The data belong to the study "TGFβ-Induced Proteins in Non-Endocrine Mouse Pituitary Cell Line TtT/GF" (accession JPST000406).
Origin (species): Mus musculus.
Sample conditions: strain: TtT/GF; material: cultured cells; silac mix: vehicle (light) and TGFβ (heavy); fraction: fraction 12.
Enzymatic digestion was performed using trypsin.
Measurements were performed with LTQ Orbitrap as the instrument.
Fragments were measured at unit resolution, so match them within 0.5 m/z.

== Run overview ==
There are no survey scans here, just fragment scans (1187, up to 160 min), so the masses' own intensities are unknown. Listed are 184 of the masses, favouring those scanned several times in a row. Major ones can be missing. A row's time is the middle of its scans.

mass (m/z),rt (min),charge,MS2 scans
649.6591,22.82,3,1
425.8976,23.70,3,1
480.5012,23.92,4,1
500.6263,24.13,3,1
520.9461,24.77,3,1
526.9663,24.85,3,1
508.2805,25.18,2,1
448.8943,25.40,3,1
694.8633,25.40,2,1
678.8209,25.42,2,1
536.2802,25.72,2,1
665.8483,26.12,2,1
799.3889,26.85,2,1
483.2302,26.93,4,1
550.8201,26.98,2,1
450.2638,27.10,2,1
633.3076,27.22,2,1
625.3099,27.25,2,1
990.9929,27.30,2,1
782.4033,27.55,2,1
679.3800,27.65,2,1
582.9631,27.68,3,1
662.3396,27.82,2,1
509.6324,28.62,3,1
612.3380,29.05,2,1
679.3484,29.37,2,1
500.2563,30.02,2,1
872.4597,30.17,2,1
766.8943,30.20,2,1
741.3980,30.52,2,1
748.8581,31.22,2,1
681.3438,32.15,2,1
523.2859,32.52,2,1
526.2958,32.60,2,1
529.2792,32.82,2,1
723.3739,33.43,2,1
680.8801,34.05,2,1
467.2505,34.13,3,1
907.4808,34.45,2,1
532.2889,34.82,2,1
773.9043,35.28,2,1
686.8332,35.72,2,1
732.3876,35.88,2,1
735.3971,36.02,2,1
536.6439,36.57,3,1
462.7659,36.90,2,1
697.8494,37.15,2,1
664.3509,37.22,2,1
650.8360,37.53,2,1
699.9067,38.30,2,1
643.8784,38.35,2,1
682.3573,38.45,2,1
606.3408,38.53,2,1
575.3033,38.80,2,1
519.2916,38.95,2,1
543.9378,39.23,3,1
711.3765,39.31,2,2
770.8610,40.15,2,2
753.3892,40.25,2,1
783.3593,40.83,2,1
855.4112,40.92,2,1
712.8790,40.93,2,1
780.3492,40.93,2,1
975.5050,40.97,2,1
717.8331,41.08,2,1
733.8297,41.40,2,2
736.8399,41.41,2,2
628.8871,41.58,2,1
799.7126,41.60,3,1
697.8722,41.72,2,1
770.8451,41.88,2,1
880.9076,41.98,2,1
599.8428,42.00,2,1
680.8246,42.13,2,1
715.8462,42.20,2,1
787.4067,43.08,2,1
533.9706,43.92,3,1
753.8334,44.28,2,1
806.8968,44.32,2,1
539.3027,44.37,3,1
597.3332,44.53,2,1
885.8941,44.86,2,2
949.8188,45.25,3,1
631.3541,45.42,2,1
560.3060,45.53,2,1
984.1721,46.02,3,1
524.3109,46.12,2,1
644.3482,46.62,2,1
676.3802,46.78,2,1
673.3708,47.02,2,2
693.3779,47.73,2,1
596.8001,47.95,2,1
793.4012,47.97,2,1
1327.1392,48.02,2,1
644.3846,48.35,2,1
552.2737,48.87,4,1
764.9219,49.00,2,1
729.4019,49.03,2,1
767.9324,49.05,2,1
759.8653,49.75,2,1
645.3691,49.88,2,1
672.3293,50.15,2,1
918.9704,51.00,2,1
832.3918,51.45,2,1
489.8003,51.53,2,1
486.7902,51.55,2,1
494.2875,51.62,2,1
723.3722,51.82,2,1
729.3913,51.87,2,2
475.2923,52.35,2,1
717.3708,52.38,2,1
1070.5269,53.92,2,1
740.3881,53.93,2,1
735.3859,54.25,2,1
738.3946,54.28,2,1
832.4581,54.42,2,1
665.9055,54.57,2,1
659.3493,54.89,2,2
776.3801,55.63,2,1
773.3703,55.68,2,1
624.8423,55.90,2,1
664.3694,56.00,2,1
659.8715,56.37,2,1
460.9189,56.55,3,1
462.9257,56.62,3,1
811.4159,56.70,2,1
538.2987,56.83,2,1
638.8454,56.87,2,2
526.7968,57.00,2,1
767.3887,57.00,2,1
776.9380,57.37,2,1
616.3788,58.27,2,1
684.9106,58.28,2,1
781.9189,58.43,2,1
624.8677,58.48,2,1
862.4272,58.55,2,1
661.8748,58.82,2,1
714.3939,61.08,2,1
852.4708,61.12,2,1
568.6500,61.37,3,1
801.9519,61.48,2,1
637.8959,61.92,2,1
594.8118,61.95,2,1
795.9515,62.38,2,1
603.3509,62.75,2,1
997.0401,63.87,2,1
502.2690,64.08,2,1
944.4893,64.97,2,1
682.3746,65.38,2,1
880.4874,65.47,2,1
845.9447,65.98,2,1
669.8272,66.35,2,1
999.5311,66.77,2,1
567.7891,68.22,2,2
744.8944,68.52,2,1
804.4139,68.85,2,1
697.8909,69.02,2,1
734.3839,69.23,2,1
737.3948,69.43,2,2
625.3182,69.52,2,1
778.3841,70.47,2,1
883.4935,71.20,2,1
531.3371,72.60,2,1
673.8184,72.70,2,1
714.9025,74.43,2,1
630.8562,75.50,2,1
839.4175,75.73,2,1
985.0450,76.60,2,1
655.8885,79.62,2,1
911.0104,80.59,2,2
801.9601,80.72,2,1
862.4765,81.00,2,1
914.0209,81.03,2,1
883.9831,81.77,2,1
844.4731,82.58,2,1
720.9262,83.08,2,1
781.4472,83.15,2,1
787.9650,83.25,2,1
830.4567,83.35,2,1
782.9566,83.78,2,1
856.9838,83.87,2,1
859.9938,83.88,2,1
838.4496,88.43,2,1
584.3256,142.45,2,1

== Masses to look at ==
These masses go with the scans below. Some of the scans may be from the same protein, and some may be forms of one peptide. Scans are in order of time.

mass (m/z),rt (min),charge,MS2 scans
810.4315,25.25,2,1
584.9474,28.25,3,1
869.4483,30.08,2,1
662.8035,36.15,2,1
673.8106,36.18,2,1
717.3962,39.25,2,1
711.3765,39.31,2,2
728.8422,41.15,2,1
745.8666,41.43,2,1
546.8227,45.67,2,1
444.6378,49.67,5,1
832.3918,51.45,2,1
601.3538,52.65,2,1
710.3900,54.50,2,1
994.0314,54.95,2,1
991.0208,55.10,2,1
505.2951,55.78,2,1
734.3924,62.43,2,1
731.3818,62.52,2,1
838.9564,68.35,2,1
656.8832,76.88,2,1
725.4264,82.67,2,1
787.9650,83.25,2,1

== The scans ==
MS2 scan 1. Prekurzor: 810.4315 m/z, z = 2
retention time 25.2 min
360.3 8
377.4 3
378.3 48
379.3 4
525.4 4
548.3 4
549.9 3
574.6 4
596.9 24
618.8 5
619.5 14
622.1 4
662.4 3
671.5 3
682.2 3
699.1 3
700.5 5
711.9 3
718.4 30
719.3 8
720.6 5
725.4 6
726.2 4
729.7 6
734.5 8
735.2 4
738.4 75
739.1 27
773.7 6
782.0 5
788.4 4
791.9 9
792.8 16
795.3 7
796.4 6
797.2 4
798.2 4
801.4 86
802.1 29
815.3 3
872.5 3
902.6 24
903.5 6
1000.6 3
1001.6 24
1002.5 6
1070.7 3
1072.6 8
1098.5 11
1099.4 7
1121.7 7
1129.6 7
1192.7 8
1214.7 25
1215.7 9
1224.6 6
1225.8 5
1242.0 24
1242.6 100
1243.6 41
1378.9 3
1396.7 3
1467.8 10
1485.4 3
Suggested sequence: GSPGEAGR(+6)PGEAGLPGAK(+6)
How sure: secure, 99%
Lower-ranked matches: none in contention
Fragment matches: y(4)-H2O (360.3) | y(4) (378.3) | y(4) isotope (379.3) | y(6) (548.3) | y(13)^2+ (596.9) | y(7) (619.5) | b(8)-H2O (700.5) | b(8) (718.4) | b(8) isotope (719.3) | b(17)^2+ (734.5) | y(16)^2+ (738.4) | y(17)^2+ (782.0) | precursor-H2O^2+ (801.4) | b(9) (815.3) | b(10) (872.5) | y(10) (902.6) | y(10) isotope (903.5) | b(11) (1001.6) | b(11) isotope (1002.5) | b(12) (1072.6) | y(12) (1121.7) | b(13) (1129.6) | y(13) (1192.7) | a(14) (1214.7) | b(14)-H2O (1224.6) | b(14) (1242.6) | b(14) isotope (1243.6) | y(15) (1378.9) | b(16) (1396.7) | b(17) (1467.8)

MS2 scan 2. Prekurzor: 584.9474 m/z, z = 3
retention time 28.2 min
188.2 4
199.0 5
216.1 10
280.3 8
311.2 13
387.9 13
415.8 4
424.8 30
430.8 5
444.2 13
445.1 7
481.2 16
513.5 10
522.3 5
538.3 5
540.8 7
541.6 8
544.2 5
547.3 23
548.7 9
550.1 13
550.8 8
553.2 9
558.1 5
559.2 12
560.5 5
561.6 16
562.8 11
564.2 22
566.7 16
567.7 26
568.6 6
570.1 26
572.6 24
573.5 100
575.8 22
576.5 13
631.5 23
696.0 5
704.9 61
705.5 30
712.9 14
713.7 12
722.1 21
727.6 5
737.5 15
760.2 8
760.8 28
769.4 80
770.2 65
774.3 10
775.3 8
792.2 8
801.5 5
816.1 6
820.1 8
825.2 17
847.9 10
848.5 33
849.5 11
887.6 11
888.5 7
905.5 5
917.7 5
Suggested sequence: NTEFYHIPTHSDASK(+6)
How sure: secure, 99%
Lower-ranked matches: none in contention
Fragment matches: a(2) (188.2) | b(2)-NH3 (199.0) | b(2) (216.1) | y(3) (311.2) | y(8)^2+ (424.8) | b(7)-H2O^2+ (444.2) | y(9)^2+ (481.2) | y(13)^3+ or y(5) (513.5) | y(14)^3+ (547.3) | y(10)^2+ (550.1) | y(11)^2+ (631.5) | y(12)^2+ (704.9) | b(12)-H2O^2+ (712.9) | b(12)^2+ (722.1) | y(13)^2+ (769.4) | b(6)-H2O (774.3) | y(14)^2+ (820.1) | y(8) (848.5) | y(8) isotope (849.5) | b(7) (905.5)

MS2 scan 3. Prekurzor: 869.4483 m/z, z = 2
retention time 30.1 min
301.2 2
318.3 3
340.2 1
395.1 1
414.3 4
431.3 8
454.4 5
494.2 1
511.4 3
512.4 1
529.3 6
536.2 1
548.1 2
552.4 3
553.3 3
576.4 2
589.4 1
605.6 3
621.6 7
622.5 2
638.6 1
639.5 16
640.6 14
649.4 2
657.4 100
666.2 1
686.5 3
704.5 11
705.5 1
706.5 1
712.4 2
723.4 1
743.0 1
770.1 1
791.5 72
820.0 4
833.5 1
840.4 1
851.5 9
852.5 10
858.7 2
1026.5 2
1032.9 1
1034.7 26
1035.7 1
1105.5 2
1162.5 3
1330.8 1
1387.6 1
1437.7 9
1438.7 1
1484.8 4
Suggested sequence: VGPPGPAGAPGPAGPAGEPGK
How sure: secure, 99%
Lower-ranked matches: none in contention
Fragment matches: b(7) (576.4) | a(8) (605.6) | b(9)-H2O (686.5) | b(9) (704.5) | b(9) isotope (705.5) | y(19)^2+ (791.5) | y(20)^2+ (820.0) | y(12) (1034.7) | y(12) isotope (1035.7) | b(18) (1437.7) | b(18) isotope (1438.7) | y(18) (1484.8)

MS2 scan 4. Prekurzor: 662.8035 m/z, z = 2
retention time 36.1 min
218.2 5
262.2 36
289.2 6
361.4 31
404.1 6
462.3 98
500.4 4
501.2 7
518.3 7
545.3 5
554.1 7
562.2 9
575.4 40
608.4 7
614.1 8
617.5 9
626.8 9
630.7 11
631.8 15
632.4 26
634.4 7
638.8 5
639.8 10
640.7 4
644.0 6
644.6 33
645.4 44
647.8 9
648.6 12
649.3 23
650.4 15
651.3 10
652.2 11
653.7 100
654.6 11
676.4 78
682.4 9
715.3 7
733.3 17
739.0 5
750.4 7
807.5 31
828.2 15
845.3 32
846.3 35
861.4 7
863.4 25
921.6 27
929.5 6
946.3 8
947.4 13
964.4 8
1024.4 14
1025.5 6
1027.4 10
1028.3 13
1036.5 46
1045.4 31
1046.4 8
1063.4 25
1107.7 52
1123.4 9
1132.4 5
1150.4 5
Suggested sequence: GC(cam)ADNMTLTVSR
How sure: secure, 99%
Lower-ranked matches: none in contention
Fragment matches: b(2) (218.2) | y(2) (262.2) | b(3) (289.2) | y(3) (361.4) | b(4) (404.1) | y(4) (462.3) | b(5)-NH3 (501.2) | b(5) (518.3) | y(5) (575.4) | y(11)^2+ (634.4) | b(6) (649.3) | precursor-H2O^2+ (653.7) | y(6) (676.4) | b(7)-NH3 (733.3) | b(7) (750.4) | y(7) (807.5) | b(8)-H2O (845.3) | b(8) (863.4) | y(8) (921.6) | b(9)-NH3 (947.4) | b(9) (964.4) | y(9) (1036.5) | y(10) (1107.7) | b(11)-H2O (1132.4) | b(11) (1150.4)

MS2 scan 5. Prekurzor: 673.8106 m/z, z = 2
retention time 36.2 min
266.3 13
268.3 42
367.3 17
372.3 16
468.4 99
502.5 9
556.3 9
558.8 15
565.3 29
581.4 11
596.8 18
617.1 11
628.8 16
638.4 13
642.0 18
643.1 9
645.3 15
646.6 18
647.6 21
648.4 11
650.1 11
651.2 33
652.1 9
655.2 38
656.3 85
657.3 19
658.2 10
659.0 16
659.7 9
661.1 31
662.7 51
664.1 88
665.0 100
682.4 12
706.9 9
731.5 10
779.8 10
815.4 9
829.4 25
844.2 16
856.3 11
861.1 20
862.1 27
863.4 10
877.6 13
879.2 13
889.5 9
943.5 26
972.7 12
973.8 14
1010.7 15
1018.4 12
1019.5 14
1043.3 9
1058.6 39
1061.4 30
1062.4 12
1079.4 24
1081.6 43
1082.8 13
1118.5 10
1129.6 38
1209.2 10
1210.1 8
Against scan 4, the neutral mass is about 22.01 Da heavier. Shifted by that mass, divided by the ion's charge: that scan's y(7) to 829.4, y(8) to 943.5, y(9) to 1058.6, y(10) to 1129.6, y(11)^2+ to 645.3.
Suggested sequence: GC(cam)ADNM(ox)TLTVSR(+6)
How sure: secure, 99%
Lower-ranked matches: none in contention
Fragment matches: y(2) (268.3) | y(3) (367.3) | y(4) (468.4) | y(10)^2+ (565.3) | y(5) (581.4) | y(11)^2+ (645.3) | precursor-H2O^2+ (665.0) | y(6) (682.4) | y(7) (829.4) | y(8) (943.5) | y(9) (1058.6) | b(10) (1079.4) | y(10) (1129.6)

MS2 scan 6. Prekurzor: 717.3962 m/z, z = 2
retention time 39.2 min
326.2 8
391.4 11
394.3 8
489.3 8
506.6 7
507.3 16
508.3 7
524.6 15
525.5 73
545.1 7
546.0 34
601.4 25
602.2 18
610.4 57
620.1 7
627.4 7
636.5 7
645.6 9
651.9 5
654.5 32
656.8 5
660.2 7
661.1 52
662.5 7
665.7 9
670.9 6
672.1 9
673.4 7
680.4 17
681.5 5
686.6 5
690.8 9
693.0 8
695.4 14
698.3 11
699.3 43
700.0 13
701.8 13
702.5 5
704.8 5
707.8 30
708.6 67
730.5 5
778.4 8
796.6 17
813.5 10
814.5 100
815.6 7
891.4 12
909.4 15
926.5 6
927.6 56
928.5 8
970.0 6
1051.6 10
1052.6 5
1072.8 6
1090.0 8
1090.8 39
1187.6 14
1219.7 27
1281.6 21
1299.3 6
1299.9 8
Suggested sequence: ITEYLC(cam)EPLR(+6)K(+6)
How sure: secure, 99%
Lower-ranked matches: none in contention
Fragment matches: b(3)-H2O (326.2) | b(4)-H2O (489.3) | b(4) (507.3) | b(4) isotope (508.3) | y(4) (525.5) | y(8)^2+ (546.0) | y(9)-H2O^2+ (601.4) | y(9)^2+ (610.4) | y(5)-H2O (636.5) | y(10)-H2O^2+ (651.9) | y(5) (654.5) | y(10)^2+ (661.1) | precursor-H2O^2+ (708.6) | y(6)-H2O (796.6) | y(6) (814.5) | y(6) isotope (815.6) | b(7)-H2O (891.4) | b(7) (909.4) | y(7) (927.6) | y(7) isotope (928.5) | y(8) (1090.8) | y(9) (1219.7) | b(10) (1281.6)

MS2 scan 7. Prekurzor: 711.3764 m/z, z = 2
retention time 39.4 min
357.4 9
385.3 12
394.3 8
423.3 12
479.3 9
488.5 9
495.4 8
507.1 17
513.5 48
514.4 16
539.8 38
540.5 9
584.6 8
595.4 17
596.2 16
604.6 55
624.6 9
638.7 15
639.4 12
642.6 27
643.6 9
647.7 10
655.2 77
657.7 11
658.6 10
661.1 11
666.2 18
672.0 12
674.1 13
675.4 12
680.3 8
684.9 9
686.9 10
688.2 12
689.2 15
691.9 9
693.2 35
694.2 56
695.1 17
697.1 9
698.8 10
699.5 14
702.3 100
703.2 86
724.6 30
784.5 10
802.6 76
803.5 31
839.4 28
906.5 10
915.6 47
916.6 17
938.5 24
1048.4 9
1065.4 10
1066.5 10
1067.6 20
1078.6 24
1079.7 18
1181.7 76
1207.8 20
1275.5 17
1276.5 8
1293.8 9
Compared with scan 6, this peptide measures about 12.04 Da lighter. Shifted by that mass: that scan's y(4) to 513.5, y(5) to 642.6, y(6) to 802.6, y(7) to 915.6, y(8) to 1078.6.
Suggested sequence: ITEYLC(cam)EPLRK
How sure: secure, 99%
Lower-ranked matches: none in contention
Fragment matches: a(4) (479.3) | y(4)-H2O (495.4) | y(4) (513.5) | y(4) isotope (514.4) | y(8)^2+ (539.8) | y(9)^2+ (604.6) | y(5) (642.6) | y(5) isotope (643.6) | y(10)^2+ (655.2) | precursor-H2O^2+ (702.3) | y(6)-H2O (784.5) | y(6) (802.6) | y(6) isotope (803.5) | y(7) (915.6) | y(7) isotope (916.6) | y(8) (1078.6) | y(8) isotope (1079.7) | y(9) (1207.8)

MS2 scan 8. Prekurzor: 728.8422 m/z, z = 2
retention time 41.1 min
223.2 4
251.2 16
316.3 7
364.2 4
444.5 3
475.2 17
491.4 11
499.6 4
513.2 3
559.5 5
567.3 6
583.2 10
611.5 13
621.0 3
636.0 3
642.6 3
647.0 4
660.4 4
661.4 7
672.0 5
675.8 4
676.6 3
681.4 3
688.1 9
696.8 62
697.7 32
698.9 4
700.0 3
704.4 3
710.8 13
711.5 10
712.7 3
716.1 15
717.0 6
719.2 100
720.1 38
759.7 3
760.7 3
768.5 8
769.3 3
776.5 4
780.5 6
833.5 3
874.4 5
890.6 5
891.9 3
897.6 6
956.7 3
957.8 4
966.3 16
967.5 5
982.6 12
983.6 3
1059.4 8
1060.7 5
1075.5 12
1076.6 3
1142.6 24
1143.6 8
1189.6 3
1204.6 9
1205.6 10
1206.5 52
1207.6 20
Suggested sequence: HIMGQNVADYM(ox)R(+6)
How sure: probable, 90%
Lower-ranked matches: HIM(ox)GQNVADYMR(+6) (outside chance, 5%)
Fragment matches, taking the likeliest candidate: a(2) (223.2) | b(2) (251.2) | b(3)-H2O (364.2) | y(3) (491.4) | b(5) (567.3) | b(6) (681.4) | b(7) (780.5) | b(8)-H2O (833.5) | y(7) (890.6) | b(9) (966.3) | b(9) isotope (967.5) | y(9) (1075.5) | y(9) isotope (1076.6) | y(10)-NH3 (1189.6) | y(10) (1206.5) | y(10) isotope (1207.6)

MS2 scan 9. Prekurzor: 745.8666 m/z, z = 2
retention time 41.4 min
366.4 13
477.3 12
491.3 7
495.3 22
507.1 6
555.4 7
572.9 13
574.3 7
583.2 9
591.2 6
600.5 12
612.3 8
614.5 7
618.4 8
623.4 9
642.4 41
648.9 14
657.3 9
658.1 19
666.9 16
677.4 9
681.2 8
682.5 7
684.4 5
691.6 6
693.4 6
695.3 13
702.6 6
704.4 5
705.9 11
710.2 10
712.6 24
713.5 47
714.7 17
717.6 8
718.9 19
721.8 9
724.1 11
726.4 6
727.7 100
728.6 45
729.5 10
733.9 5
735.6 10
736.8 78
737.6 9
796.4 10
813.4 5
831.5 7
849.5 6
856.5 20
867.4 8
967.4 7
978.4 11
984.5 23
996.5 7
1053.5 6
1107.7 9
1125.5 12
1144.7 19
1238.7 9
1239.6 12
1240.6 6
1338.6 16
Suggested sequence: ASSTC(cam)QLTFENVK(+6)
How sure: secure, 99%
Lower-ranked matches: none in contention
Fragment matches: y(3) (366.4) | y(4)-H2O (477.3) | y(4) (495.3) | b(5) (507.1) | y(9)^2+ (572.9) | y(10)^2+ (623.4) | y(5) (642.4) | y(11)^2+ (666.9) | y(6)-NH3 (726.4) | precursor-H2O^2+ (736.8) | b(8)-H2O (831.5) | b(8) (849.5) | y(7) (856.5) | y(8) (984.5) | b(9) (996.5) | b(10) (1125.5) | y(9) (1144.7) | b(11) (1239.6) | b(11) isotope (1240.6) | b(12) (1338.6)

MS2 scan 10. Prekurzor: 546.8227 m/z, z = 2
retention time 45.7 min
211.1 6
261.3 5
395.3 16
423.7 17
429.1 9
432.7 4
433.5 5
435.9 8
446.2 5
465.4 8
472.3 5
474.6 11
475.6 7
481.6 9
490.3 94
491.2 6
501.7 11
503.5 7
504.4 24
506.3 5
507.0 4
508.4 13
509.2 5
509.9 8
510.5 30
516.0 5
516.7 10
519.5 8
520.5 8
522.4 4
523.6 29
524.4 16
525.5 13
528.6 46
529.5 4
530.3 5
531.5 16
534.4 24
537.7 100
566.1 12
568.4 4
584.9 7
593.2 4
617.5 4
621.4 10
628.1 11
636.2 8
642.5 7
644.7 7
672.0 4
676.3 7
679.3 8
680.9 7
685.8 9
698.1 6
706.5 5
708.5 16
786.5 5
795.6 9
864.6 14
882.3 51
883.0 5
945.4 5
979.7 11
Suggested sequence: LPSSSLLVDR(+6)
How sure: secure, 99%
Lower-ranked matches: none in contention
Fragment matches: b(2) (211.1) | y(3) (395.3) | b(5) (472.3) | y(9)^2+ (490.3) | y(4) (508.4) | y(4) isotope (509.2) | precursor-H2O^2+ (537.7) | y(5) (621.4) | y(6) (708.5) | y(7) (795.6) | y(8)-H2O (864.6) | y(8) (882.3) | y(9) (979.7)

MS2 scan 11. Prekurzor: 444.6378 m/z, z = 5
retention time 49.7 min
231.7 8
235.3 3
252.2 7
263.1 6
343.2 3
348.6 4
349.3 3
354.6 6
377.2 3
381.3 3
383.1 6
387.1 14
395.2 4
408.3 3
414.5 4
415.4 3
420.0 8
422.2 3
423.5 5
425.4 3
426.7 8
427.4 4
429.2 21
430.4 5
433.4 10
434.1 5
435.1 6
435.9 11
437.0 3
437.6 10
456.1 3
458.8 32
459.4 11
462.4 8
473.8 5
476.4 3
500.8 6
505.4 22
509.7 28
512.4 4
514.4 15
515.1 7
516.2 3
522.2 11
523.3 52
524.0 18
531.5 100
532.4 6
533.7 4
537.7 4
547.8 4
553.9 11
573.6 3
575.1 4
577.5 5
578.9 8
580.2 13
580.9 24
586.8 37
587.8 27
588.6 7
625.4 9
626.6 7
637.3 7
Suggested sequence: AISHEHSPSDLEAHFVPLVK(+6)
How sure: secure, 99%
Lower-ranked matches: none in contention
Fragment matches: y(4)^2+ (231.7) | y(2) (252.2) | y(10)^3+ (387.1) | y(8)^2+ or b(13)^3+ (458.8) | y(4) (462.4) | y(9)^2+ (523.3) | b(10)^2+ (531.5) | b(15)^3+ (553.9) | y(10)^2+ (580.2) | b(16)^3+ (586.8)

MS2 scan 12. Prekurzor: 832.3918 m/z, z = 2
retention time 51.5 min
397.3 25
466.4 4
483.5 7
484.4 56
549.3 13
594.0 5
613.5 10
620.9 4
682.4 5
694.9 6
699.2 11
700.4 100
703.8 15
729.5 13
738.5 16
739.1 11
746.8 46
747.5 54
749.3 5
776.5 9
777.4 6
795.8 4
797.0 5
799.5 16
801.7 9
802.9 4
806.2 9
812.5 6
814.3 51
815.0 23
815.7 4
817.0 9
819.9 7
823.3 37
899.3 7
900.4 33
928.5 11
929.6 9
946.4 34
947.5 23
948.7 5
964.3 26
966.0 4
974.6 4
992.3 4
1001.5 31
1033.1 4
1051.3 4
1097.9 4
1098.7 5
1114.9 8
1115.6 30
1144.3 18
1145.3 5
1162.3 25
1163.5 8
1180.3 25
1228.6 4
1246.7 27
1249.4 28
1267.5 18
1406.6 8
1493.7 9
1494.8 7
Suggested sequence: GISC(cam)MNTTVSESPFK(+6)
How sure: secure, 99%
Lower-ranked matches: none in contention
Fragment matches: y(3) (397.3) | y(4)-H2O (466.4) | y(4) (484.4) | b(5) (549.3) | y(5) (613.5) | y(6)-H2O (682.4) | y(12)-H2O^2+ (694.9) | y(6) (700.4) | y(12)^2+ (703.8) | y(13)-H2O^2+ (738.5) | y(13)^2+ (747.5) | y(7) (799.5) | precursor-H2O^2+ (823.3) | y(8) (900.4) | b(9)-H2O (946.4) | b(9) (964.3) | y(9) (1001.5) | y(10)-NH3 (1098.7) | y(10) (1115.6) | b(11) (1180.3) | y(11)-H2O (1228.6) | y(11) (1246.7) | b(12)-H2O (1249.4) | b(12) (1267.5) | y(12) (1406.6) | y(13) (1493.7)

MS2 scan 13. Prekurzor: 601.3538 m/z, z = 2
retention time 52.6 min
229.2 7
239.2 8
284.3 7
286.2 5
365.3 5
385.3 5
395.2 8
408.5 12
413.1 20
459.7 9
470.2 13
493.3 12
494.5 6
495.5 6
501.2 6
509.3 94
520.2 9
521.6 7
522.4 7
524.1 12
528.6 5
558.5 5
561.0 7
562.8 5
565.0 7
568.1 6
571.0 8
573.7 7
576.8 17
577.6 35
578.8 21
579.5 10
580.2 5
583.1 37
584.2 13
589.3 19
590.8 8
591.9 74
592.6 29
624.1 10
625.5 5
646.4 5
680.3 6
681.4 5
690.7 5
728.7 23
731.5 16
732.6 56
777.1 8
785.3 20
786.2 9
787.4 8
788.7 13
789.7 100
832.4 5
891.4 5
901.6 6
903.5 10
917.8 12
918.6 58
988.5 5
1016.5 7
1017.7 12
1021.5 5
Suggested sequence: ALVEGPLNNLR(+6)
How sure: secure, 99%
Lower-ranked matches: none in contention
Fragment matches: b(3) (284.3) | a(4) (385.3) | y(3) (408.5) | b(5) (470.2) | y(9)^2+ (509.3) | precursor-H2O^2+ (591.9) | b(7) (680.3) | y(6) (732.6) | y(7) (789.7) | y(8)-NH3 (901.6) | y(8) (918.6) | y(9) (1017.7) | b(10) (1021.5)

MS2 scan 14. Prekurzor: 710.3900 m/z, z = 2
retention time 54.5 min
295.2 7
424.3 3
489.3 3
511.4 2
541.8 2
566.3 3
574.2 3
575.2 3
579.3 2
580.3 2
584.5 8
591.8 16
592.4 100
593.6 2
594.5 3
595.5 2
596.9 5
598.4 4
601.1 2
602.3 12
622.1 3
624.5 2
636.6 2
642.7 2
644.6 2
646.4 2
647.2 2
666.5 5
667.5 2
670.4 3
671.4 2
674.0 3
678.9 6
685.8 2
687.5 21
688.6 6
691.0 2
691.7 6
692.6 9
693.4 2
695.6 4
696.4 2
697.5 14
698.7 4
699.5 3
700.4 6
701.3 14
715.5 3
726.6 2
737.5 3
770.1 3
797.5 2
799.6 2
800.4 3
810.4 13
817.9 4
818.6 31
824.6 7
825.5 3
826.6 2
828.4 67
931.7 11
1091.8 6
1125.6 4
Suggested sequence: AGVTC(cam)IILPAENR(+6)
How sure: secure, 99%
Lower-ranked matches: none in contention
Fragment matches: y(2) (295.2) | y(3) (424.3) | b(5) (489.3) | y(5) (592.4) | y(5) isotope (593.6) | b(6) (602.3) | y(6)-H2O or a(7) (687.5) | b(7)-H2O (697.5) | b(7)-H2O isotope (698.7) | precursor-H2O^2+ (701.3) | b(7) (715.5) | b(8)-H2O (810.4) | y(7) (818.6) | b(8) (828.4) | y(8) (931.7) | b(11) (1125.6)

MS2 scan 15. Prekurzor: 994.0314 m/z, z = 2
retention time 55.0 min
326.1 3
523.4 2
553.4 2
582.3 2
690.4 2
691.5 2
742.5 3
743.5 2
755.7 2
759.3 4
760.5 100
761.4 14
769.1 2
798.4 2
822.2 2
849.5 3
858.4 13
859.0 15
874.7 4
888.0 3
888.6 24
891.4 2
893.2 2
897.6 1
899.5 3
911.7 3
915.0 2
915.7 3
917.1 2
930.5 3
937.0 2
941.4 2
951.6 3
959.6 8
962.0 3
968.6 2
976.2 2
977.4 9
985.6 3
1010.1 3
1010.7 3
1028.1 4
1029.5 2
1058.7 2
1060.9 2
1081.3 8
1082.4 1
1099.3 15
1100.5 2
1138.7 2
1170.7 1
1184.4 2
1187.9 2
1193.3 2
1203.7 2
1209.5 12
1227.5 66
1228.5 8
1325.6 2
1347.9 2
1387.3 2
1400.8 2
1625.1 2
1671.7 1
Suggested sequence: AASISAVSLEVAQPGPSSGPR(+6)
How sure: probable, 90%
Lower-ranked matches: none in contention
Fragment matches: b(4)-NH3 (326.1) | y(8) (760.5) | y(8) isotope (761.4) | y(9) (888.6) | y(10) (959.6) | b(12)-H2O (1081.3) | b(12)-H2O isotope (1082.4) | b(12) (1099.3) | b(12) isotope (1100.5) | b(13)-H2O (1209.5) | b(13) (1227.5) | b(13) isotope (1228.5)

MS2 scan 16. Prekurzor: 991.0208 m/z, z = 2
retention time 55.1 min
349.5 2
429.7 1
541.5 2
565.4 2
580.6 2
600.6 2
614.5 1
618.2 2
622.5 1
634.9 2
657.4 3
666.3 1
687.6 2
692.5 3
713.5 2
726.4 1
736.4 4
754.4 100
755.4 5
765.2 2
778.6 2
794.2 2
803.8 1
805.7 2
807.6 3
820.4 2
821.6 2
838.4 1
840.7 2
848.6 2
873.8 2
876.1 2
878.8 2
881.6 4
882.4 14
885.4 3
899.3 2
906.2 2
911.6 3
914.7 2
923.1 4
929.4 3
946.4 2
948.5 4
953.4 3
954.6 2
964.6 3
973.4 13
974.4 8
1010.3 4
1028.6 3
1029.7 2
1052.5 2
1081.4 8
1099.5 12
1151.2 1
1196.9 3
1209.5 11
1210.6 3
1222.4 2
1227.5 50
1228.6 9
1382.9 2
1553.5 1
Relative to scan 15, the neutral mass is about 6.02 Da lighter. Shared peaks include that scan's b(12) and b(13). Shifted by that mass: that scan's y(8) to 754.4, y(9) to 882.4, y(10) to 953.4.
Suggested sequence: AASISAVSLEVAQPGPSSGPR
How sure: secure, 99%
Lower-ranked matches: none in contention
Fragment matches: y(7) (657.4) | y(8)-H2O (736.4) | y(8) (754.4) | y(8) isotope (755.4) | y(9) (882.4) | b(10) (929.4) | y(10) (953.4) | y(10) isotope (954.6) | b(11)-H2O (1010.3) | b(11) (1028.6) | b(11) isotope (1029.7) | y(11) (1052.5) | b(12)-H2O (1081.4) | b(12) (1099.5) | b(13)-H2O (1209.5) | b(13) (1227.5) | b(13) isotope (1228.6)

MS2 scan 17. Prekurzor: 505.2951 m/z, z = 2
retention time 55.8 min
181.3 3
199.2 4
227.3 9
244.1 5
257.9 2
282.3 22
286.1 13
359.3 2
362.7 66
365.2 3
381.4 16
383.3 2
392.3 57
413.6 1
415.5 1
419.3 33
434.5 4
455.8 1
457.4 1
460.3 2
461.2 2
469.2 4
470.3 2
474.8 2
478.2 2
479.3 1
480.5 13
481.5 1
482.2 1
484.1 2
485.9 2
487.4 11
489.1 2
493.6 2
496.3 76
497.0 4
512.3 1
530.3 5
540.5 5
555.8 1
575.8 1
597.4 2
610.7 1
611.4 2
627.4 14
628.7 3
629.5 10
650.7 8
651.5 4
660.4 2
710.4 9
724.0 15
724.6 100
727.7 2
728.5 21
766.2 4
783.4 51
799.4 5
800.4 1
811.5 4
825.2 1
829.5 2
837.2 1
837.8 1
Suggested sequence: GDLPFVVTR(+6)
How sure: probable, 90%
Lower-ranked matches: none in contention
Fragment matches: y(1) (181.3) | y(2) (282.3) | b(3) (286.1) | y(6)^2+ (362.7) | b(4)-H2O (365.2) | y(3) (381.4) | b(4) (383.3) | y(7)^2+ (419.3) | y(4) (480.5) | y(4) isotope (481.5) | precursor-H2O^2+ (496.3) | b(5) (530.3) | b(6)-H2O (611.4) | y(5) (627.4) | b(6) (629.5) | b(7)-H2O (710.4) | y(6) (724.6) | b(7) (728.5) | b(8)-H2O (811.5) | b(8) (829.5)

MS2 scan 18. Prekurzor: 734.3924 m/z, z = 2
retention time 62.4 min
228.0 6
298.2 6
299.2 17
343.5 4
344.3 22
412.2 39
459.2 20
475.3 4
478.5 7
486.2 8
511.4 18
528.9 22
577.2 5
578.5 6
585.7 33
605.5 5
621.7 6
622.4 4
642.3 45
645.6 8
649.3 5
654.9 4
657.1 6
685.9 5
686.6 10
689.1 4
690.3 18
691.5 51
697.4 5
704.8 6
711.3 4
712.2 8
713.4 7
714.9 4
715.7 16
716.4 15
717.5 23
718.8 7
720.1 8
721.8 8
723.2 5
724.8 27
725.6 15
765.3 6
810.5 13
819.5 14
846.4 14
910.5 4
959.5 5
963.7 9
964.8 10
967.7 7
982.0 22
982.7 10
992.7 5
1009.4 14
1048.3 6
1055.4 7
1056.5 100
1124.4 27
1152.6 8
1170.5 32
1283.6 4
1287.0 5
Suggested sequence: AILNPLC(cam)QVDYR(+6)
How sure: secure, 99%
Lower-ranked matches: none in contention
Fragment matches: b(3) (298.2) | y(2) (344.3) | b(4) (412.2) | y(3) (459.2) | y(8)^2+ (528.9) | y(9)^2+ (585.7) | b(6)-NH3 (605.5) | b(6) (622.4) | y(10)^2+ (642.3) | b(7)-NH3 (765.3) | y(6) (846.4) | b(8) (910.5) | y(7) (959.5) | b(9) (1009.4) | y(8) (1056.5) | b(10) (1124.4) | y(9)-H2O (1152.6) | y(9) (1170.5) | y(10) (1283.6)

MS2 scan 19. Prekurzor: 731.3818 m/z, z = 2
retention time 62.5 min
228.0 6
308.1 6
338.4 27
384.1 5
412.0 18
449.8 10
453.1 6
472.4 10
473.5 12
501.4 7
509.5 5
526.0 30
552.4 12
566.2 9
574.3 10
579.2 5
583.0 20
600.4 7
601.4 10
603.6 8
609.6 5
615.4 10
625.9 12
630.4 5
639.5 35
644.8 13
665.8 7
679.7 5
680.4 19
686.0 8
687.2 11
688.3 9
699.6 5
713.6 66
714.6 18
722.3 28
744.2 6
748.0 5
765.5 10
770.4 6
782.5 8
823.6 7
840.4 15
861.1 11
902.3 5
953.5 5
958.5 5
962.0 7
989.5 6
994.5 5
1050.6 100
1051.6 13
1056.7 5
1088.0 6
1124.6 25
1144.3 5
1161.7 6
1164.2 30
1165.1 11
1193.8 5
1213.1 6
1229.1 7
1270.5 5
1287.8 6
Compared with scan 18, the neutral mass is about 6.02 Da lighter. The peaks in common include scan 18's b(10). Shifted by that mass: scan 18's y(2) to 338.4, y(3) to 453.1, y(6) to 840.4, y(7) to 953.5, y(8) to 1050.6.
Suggested sequence: AILNPLC(cam)QVDYR
How sure: secure, 99%
Lower-ranked matches: none in contention
Fragment matches: y(2) (338.4) | y(3) (453.1) | b(5) (509.5) | y(8)^2+ (526.0) | y(4) (552.4) | y(9)^2+ (583.0) | y(10)^2+ (639.5) | y(5) (680.4) | precursor-H2O^2+ (722.3) | b(7)-NH3 (765.5) | b(7) (782.5) | y(6) (840.4) | y(7) (953.5) | y(8) (1050.6) | y(8) isotope (1051.6) | b(10) (1124.6) | y(9) (1164.2) | y(9) isotope (1165.1) | b(11) (1287.8)

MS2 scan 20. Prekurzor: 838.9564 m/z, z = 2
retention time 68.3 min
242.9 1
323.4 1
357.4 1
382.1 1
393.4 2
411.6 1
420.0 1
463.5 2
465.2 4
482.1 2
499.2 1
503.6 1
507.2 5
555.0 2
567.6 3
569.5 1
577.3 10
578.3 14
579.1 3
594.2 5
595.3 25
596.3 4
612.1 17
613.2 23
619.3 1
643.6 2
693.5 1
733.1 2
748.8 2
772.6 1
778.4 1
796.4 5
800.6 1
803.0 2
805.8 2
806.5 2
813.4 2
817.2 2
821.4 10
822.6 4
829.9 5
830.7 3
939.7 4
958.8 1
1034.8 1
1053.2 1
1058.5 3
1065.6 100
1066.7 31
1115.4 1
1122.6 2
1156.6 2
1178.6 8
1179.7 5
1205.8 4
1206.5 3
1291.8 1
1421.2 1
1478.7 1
Suggested sequence: AANNGALPPDLSYIVR(+6)
How sure: probable, 85%
Lower-ranked matches: anything else (outside chance, 15%)
Fragment matches: y(3) (393.4) | b(6)-NH3 (482.1) | b(7)-H2O (594.2) | b(7)-NH3 (595.3) | b(7)-NH3 isotope (596.3) | b(7) (612.1) | precursor-H2O^2+ (829.9) | y(9) (1065.6) | y(9) isotope (1066.7) | y(10) (1178.6) | y(10) isotope (1179.7)

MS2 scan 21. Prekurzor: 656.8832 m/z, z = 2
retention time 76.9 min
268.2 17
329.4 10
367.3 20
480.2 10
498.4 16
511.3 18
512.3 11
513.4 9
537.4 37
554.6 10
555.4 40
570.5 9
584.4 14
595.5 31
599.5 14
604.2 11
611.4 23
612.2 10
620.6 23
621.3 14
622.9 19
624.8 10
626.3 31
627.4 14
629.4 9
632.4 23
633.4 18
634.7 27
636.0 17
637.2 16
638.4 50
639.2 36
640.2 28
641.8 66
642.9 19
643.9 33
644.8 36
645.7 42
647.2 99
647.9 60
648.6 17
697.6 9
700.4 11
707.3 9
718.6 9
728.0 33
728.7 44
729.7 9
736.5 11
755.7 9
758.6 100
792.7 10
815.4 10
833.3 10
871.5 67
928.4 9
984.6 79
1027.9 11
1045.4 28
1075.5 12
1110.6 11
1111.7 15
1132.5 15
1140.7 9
Suggested sequence: ATGVLLYDLVSR(+6)
How sure: secure, 99%
Lower-ranked matches: none in contention
Fragment matches: y(2) (268.2) | y(3) (367.3) | b(6) (555.4) | y(5) (595.5) | precursor-H2O^2+ (647.9) | b(7)-H2O (700.4) | y(6) (758.6) | b(8)-H2O (815.4) | b(8) (833.3) | y(7) (871.5) | y(8) (984.6) | y(10) (1140.7)

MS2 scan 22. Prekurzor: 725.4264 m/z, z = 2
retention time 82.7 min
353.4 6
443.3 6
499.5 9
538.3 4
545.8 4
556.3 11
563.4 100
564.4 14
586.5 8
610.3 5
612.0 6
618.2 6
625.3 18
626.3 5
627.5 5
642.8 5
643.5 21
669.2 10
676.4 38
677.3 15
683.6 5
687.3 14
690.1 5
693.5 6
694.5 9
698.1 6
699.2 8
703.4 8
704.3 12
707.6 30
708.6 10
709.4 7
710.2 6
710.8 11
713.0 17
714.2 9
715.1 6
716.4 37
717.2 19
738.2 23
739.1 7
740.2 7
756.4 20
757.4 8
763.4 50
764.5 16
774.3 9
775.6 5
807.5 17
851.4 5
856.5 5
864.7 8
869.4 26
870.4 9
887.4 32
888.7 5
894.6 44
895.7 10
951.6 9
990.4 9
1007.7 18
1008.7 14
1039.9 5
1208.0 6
Suggested sequence: IESILMSLPLTAR(+6)
How sure: secure, 99%
Lower-ranked matches: none in contention
Fragment matches: b(4) (443.3) | b(5)-H2O (538.3) | b(5) (556.3) | y(5) (563.4) | y(5) isotope (564.4) | y(12)^2+ (669.2) | y(6) (676.4) | y(6) isotope (677.3) | b(6) (687.3) | precursor-H2O^2+ (716.4) | b(7)-H2O (756.4) | b(7)-H2O isotope (757.4) | y(7) (763.4) | y(7) isotope (764.5) | b(7) (774.3) | b(8)-H2O (869.4) | b(8)-H2O isotope (870.4) | b(8) (887.4) | y(8) (894.6) | y(8) isotope (895.7) | y(9) (1007.7) | y(9) isotope (1008.7)

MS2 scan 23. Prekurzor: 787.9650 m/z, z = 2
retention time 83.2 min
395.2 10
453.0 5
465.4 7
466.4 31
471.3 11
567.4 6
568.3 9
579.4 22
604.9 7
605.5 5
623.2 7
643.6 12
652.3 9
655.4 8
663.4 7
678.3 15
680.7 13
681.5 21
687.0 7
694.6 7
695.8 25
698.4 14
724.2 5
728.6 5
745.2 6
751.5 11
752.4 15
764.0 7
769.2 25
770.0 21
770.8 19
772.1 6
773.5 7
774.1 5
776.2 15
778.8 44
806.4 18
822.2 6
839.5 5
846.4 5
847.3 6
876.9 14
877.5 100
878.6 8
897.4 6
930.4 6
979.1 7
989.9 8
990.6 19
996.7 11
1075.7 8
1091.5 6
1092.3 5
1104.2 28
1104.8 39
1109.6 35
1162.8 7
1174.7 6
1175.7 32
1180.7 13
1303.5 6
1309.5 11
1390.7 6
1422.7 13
Suggested sequence: LASQANIAQVLAELK(+6)
How sure: secure, 99%
Lower-ranked matches: none in contention
Fragment matches: y(3) (395.2) | y(4) (466.4) | b(5) (471.3) | b(6)-H2O (567.4) | b(6)-NH3 (568.3) | y(5) (579.4) | y(12)-H2O^2+ (643.6) | y(12)^2+ (652.3) | y(6) (678.3) | b(7)-NH3 (681.5) | y(13)^2+ (695.8) | b(7) (698.4) | b(8)-H2O (751.5) | b(8)-NH3 (752.4) | b(8) (769.2) | precursor-H2O^2+ (778.8) | y(7) (806.4) | y(8) (877.5) | y(8) isotope (878.6) | b(9) (897.4) | y(9) (990.6) | b(10) (996.7) | b(11)-H2O (1091.5) | b(11)-H2O isotope (1092.3) | y(10) (1104.8) | b(11) (1109.6) | b(12)-H2O (1162.8) | y(11) (1175.7) | b(12) (1180.7) | b(13) (1309.5) | y(13) (1390.7) | b(14) (1422.7)

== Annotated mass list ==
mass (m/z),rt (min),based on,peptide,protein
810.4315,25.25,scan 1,GSPGEAGR(+6)PGEAGLPGAK(+6),Col1a1
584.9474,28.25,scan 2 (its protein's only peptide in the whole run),NTEFYHIPTHSDASK(+6),Pdlim5 (rests on one peptide)
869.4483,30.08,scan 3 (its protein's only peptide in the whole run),VGPPGPAGAPGPAGPAGEPGK,Col5a2 (rests on one peptide)
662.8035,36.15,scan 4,GC(cam)ADNMTLTVSR,Pdlim1
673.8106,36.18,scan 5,GC(cam)ADNM(ox)TLTVSR(+6),Pdlim1
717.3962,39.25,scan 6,ITEYLC(cam)EPLR(+6)K(+6),Ap2b1 (or a close relative)
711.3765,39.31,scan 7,ITEYLC(cam)EPLRK,Ap2b1 (or a close relative)
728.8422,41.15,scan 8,HIMGQNVADYM(ox)R(+6) (site uncertain),Rpl5
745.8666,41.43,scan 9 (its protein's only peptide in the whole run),ASSTC(cam)QLTFENVK(+6),Acadsb (rests on one peptide)
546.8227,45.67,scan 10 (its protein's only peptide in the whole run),LPSSSLLVDR(+6),Stbd1 (rests on one peptide)
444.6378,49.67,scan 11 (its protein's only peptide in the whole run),AISHEHSPSDLEAHFVPLVK(+6),Ppp2r1a (rests on one peptide)
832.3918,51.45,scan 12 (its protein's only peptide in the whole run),GISC(cam)MNTTVSESPFK(+6),Ppa1 (rests on one peptide)
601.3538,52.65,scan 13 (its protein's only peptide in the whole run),ALVEGPLNNLR(+6),Upf1 (rests on one peptide)
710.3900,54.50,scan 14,AGVTC(cam)IILPAENR(+6),Lonp1
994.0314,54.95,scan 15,AASISAVSLEVAQPGPSSGPR(+6),a variant or close relative of Hspg2
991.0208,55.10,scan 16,AASISAVSLEVAQPGPSSGPR,a variant or close relative of Hspg2
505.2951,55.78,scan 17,GDLPFVVTR(+6),Myh9
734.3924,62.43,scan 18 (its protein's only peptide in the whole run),AILNPLC(cam)QVDYR(+6),Sec23b (rests on one peptide)
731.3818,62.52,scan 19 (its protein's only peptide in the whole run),AILNPLC(cam)QVDYR,Sec23b (rests on one peptide)
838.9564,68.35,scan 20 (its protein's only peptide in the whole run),AANNGALPPDLSYIVR(+6),Cyc1 (rests on one peptide)
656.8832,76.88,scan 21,ATGVLLYDLVSR(+6),Qars1
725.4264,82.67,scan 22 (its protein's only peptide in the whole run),IESILMSLPLTAR(+6),Cpox (rests on one peptide)
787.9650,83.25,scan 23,LASQANIAQVLAELK(+6),Ap2b1 (or a close relative)

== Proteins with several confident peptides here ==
- Scans 6, 7 and 23: 2 peptides of AP-2 complex subunit beta (Ap2b1, Q9DBG3). These scans cover residues 118-128 and 345-359 of its 937 residues. Each could also come from a close relative.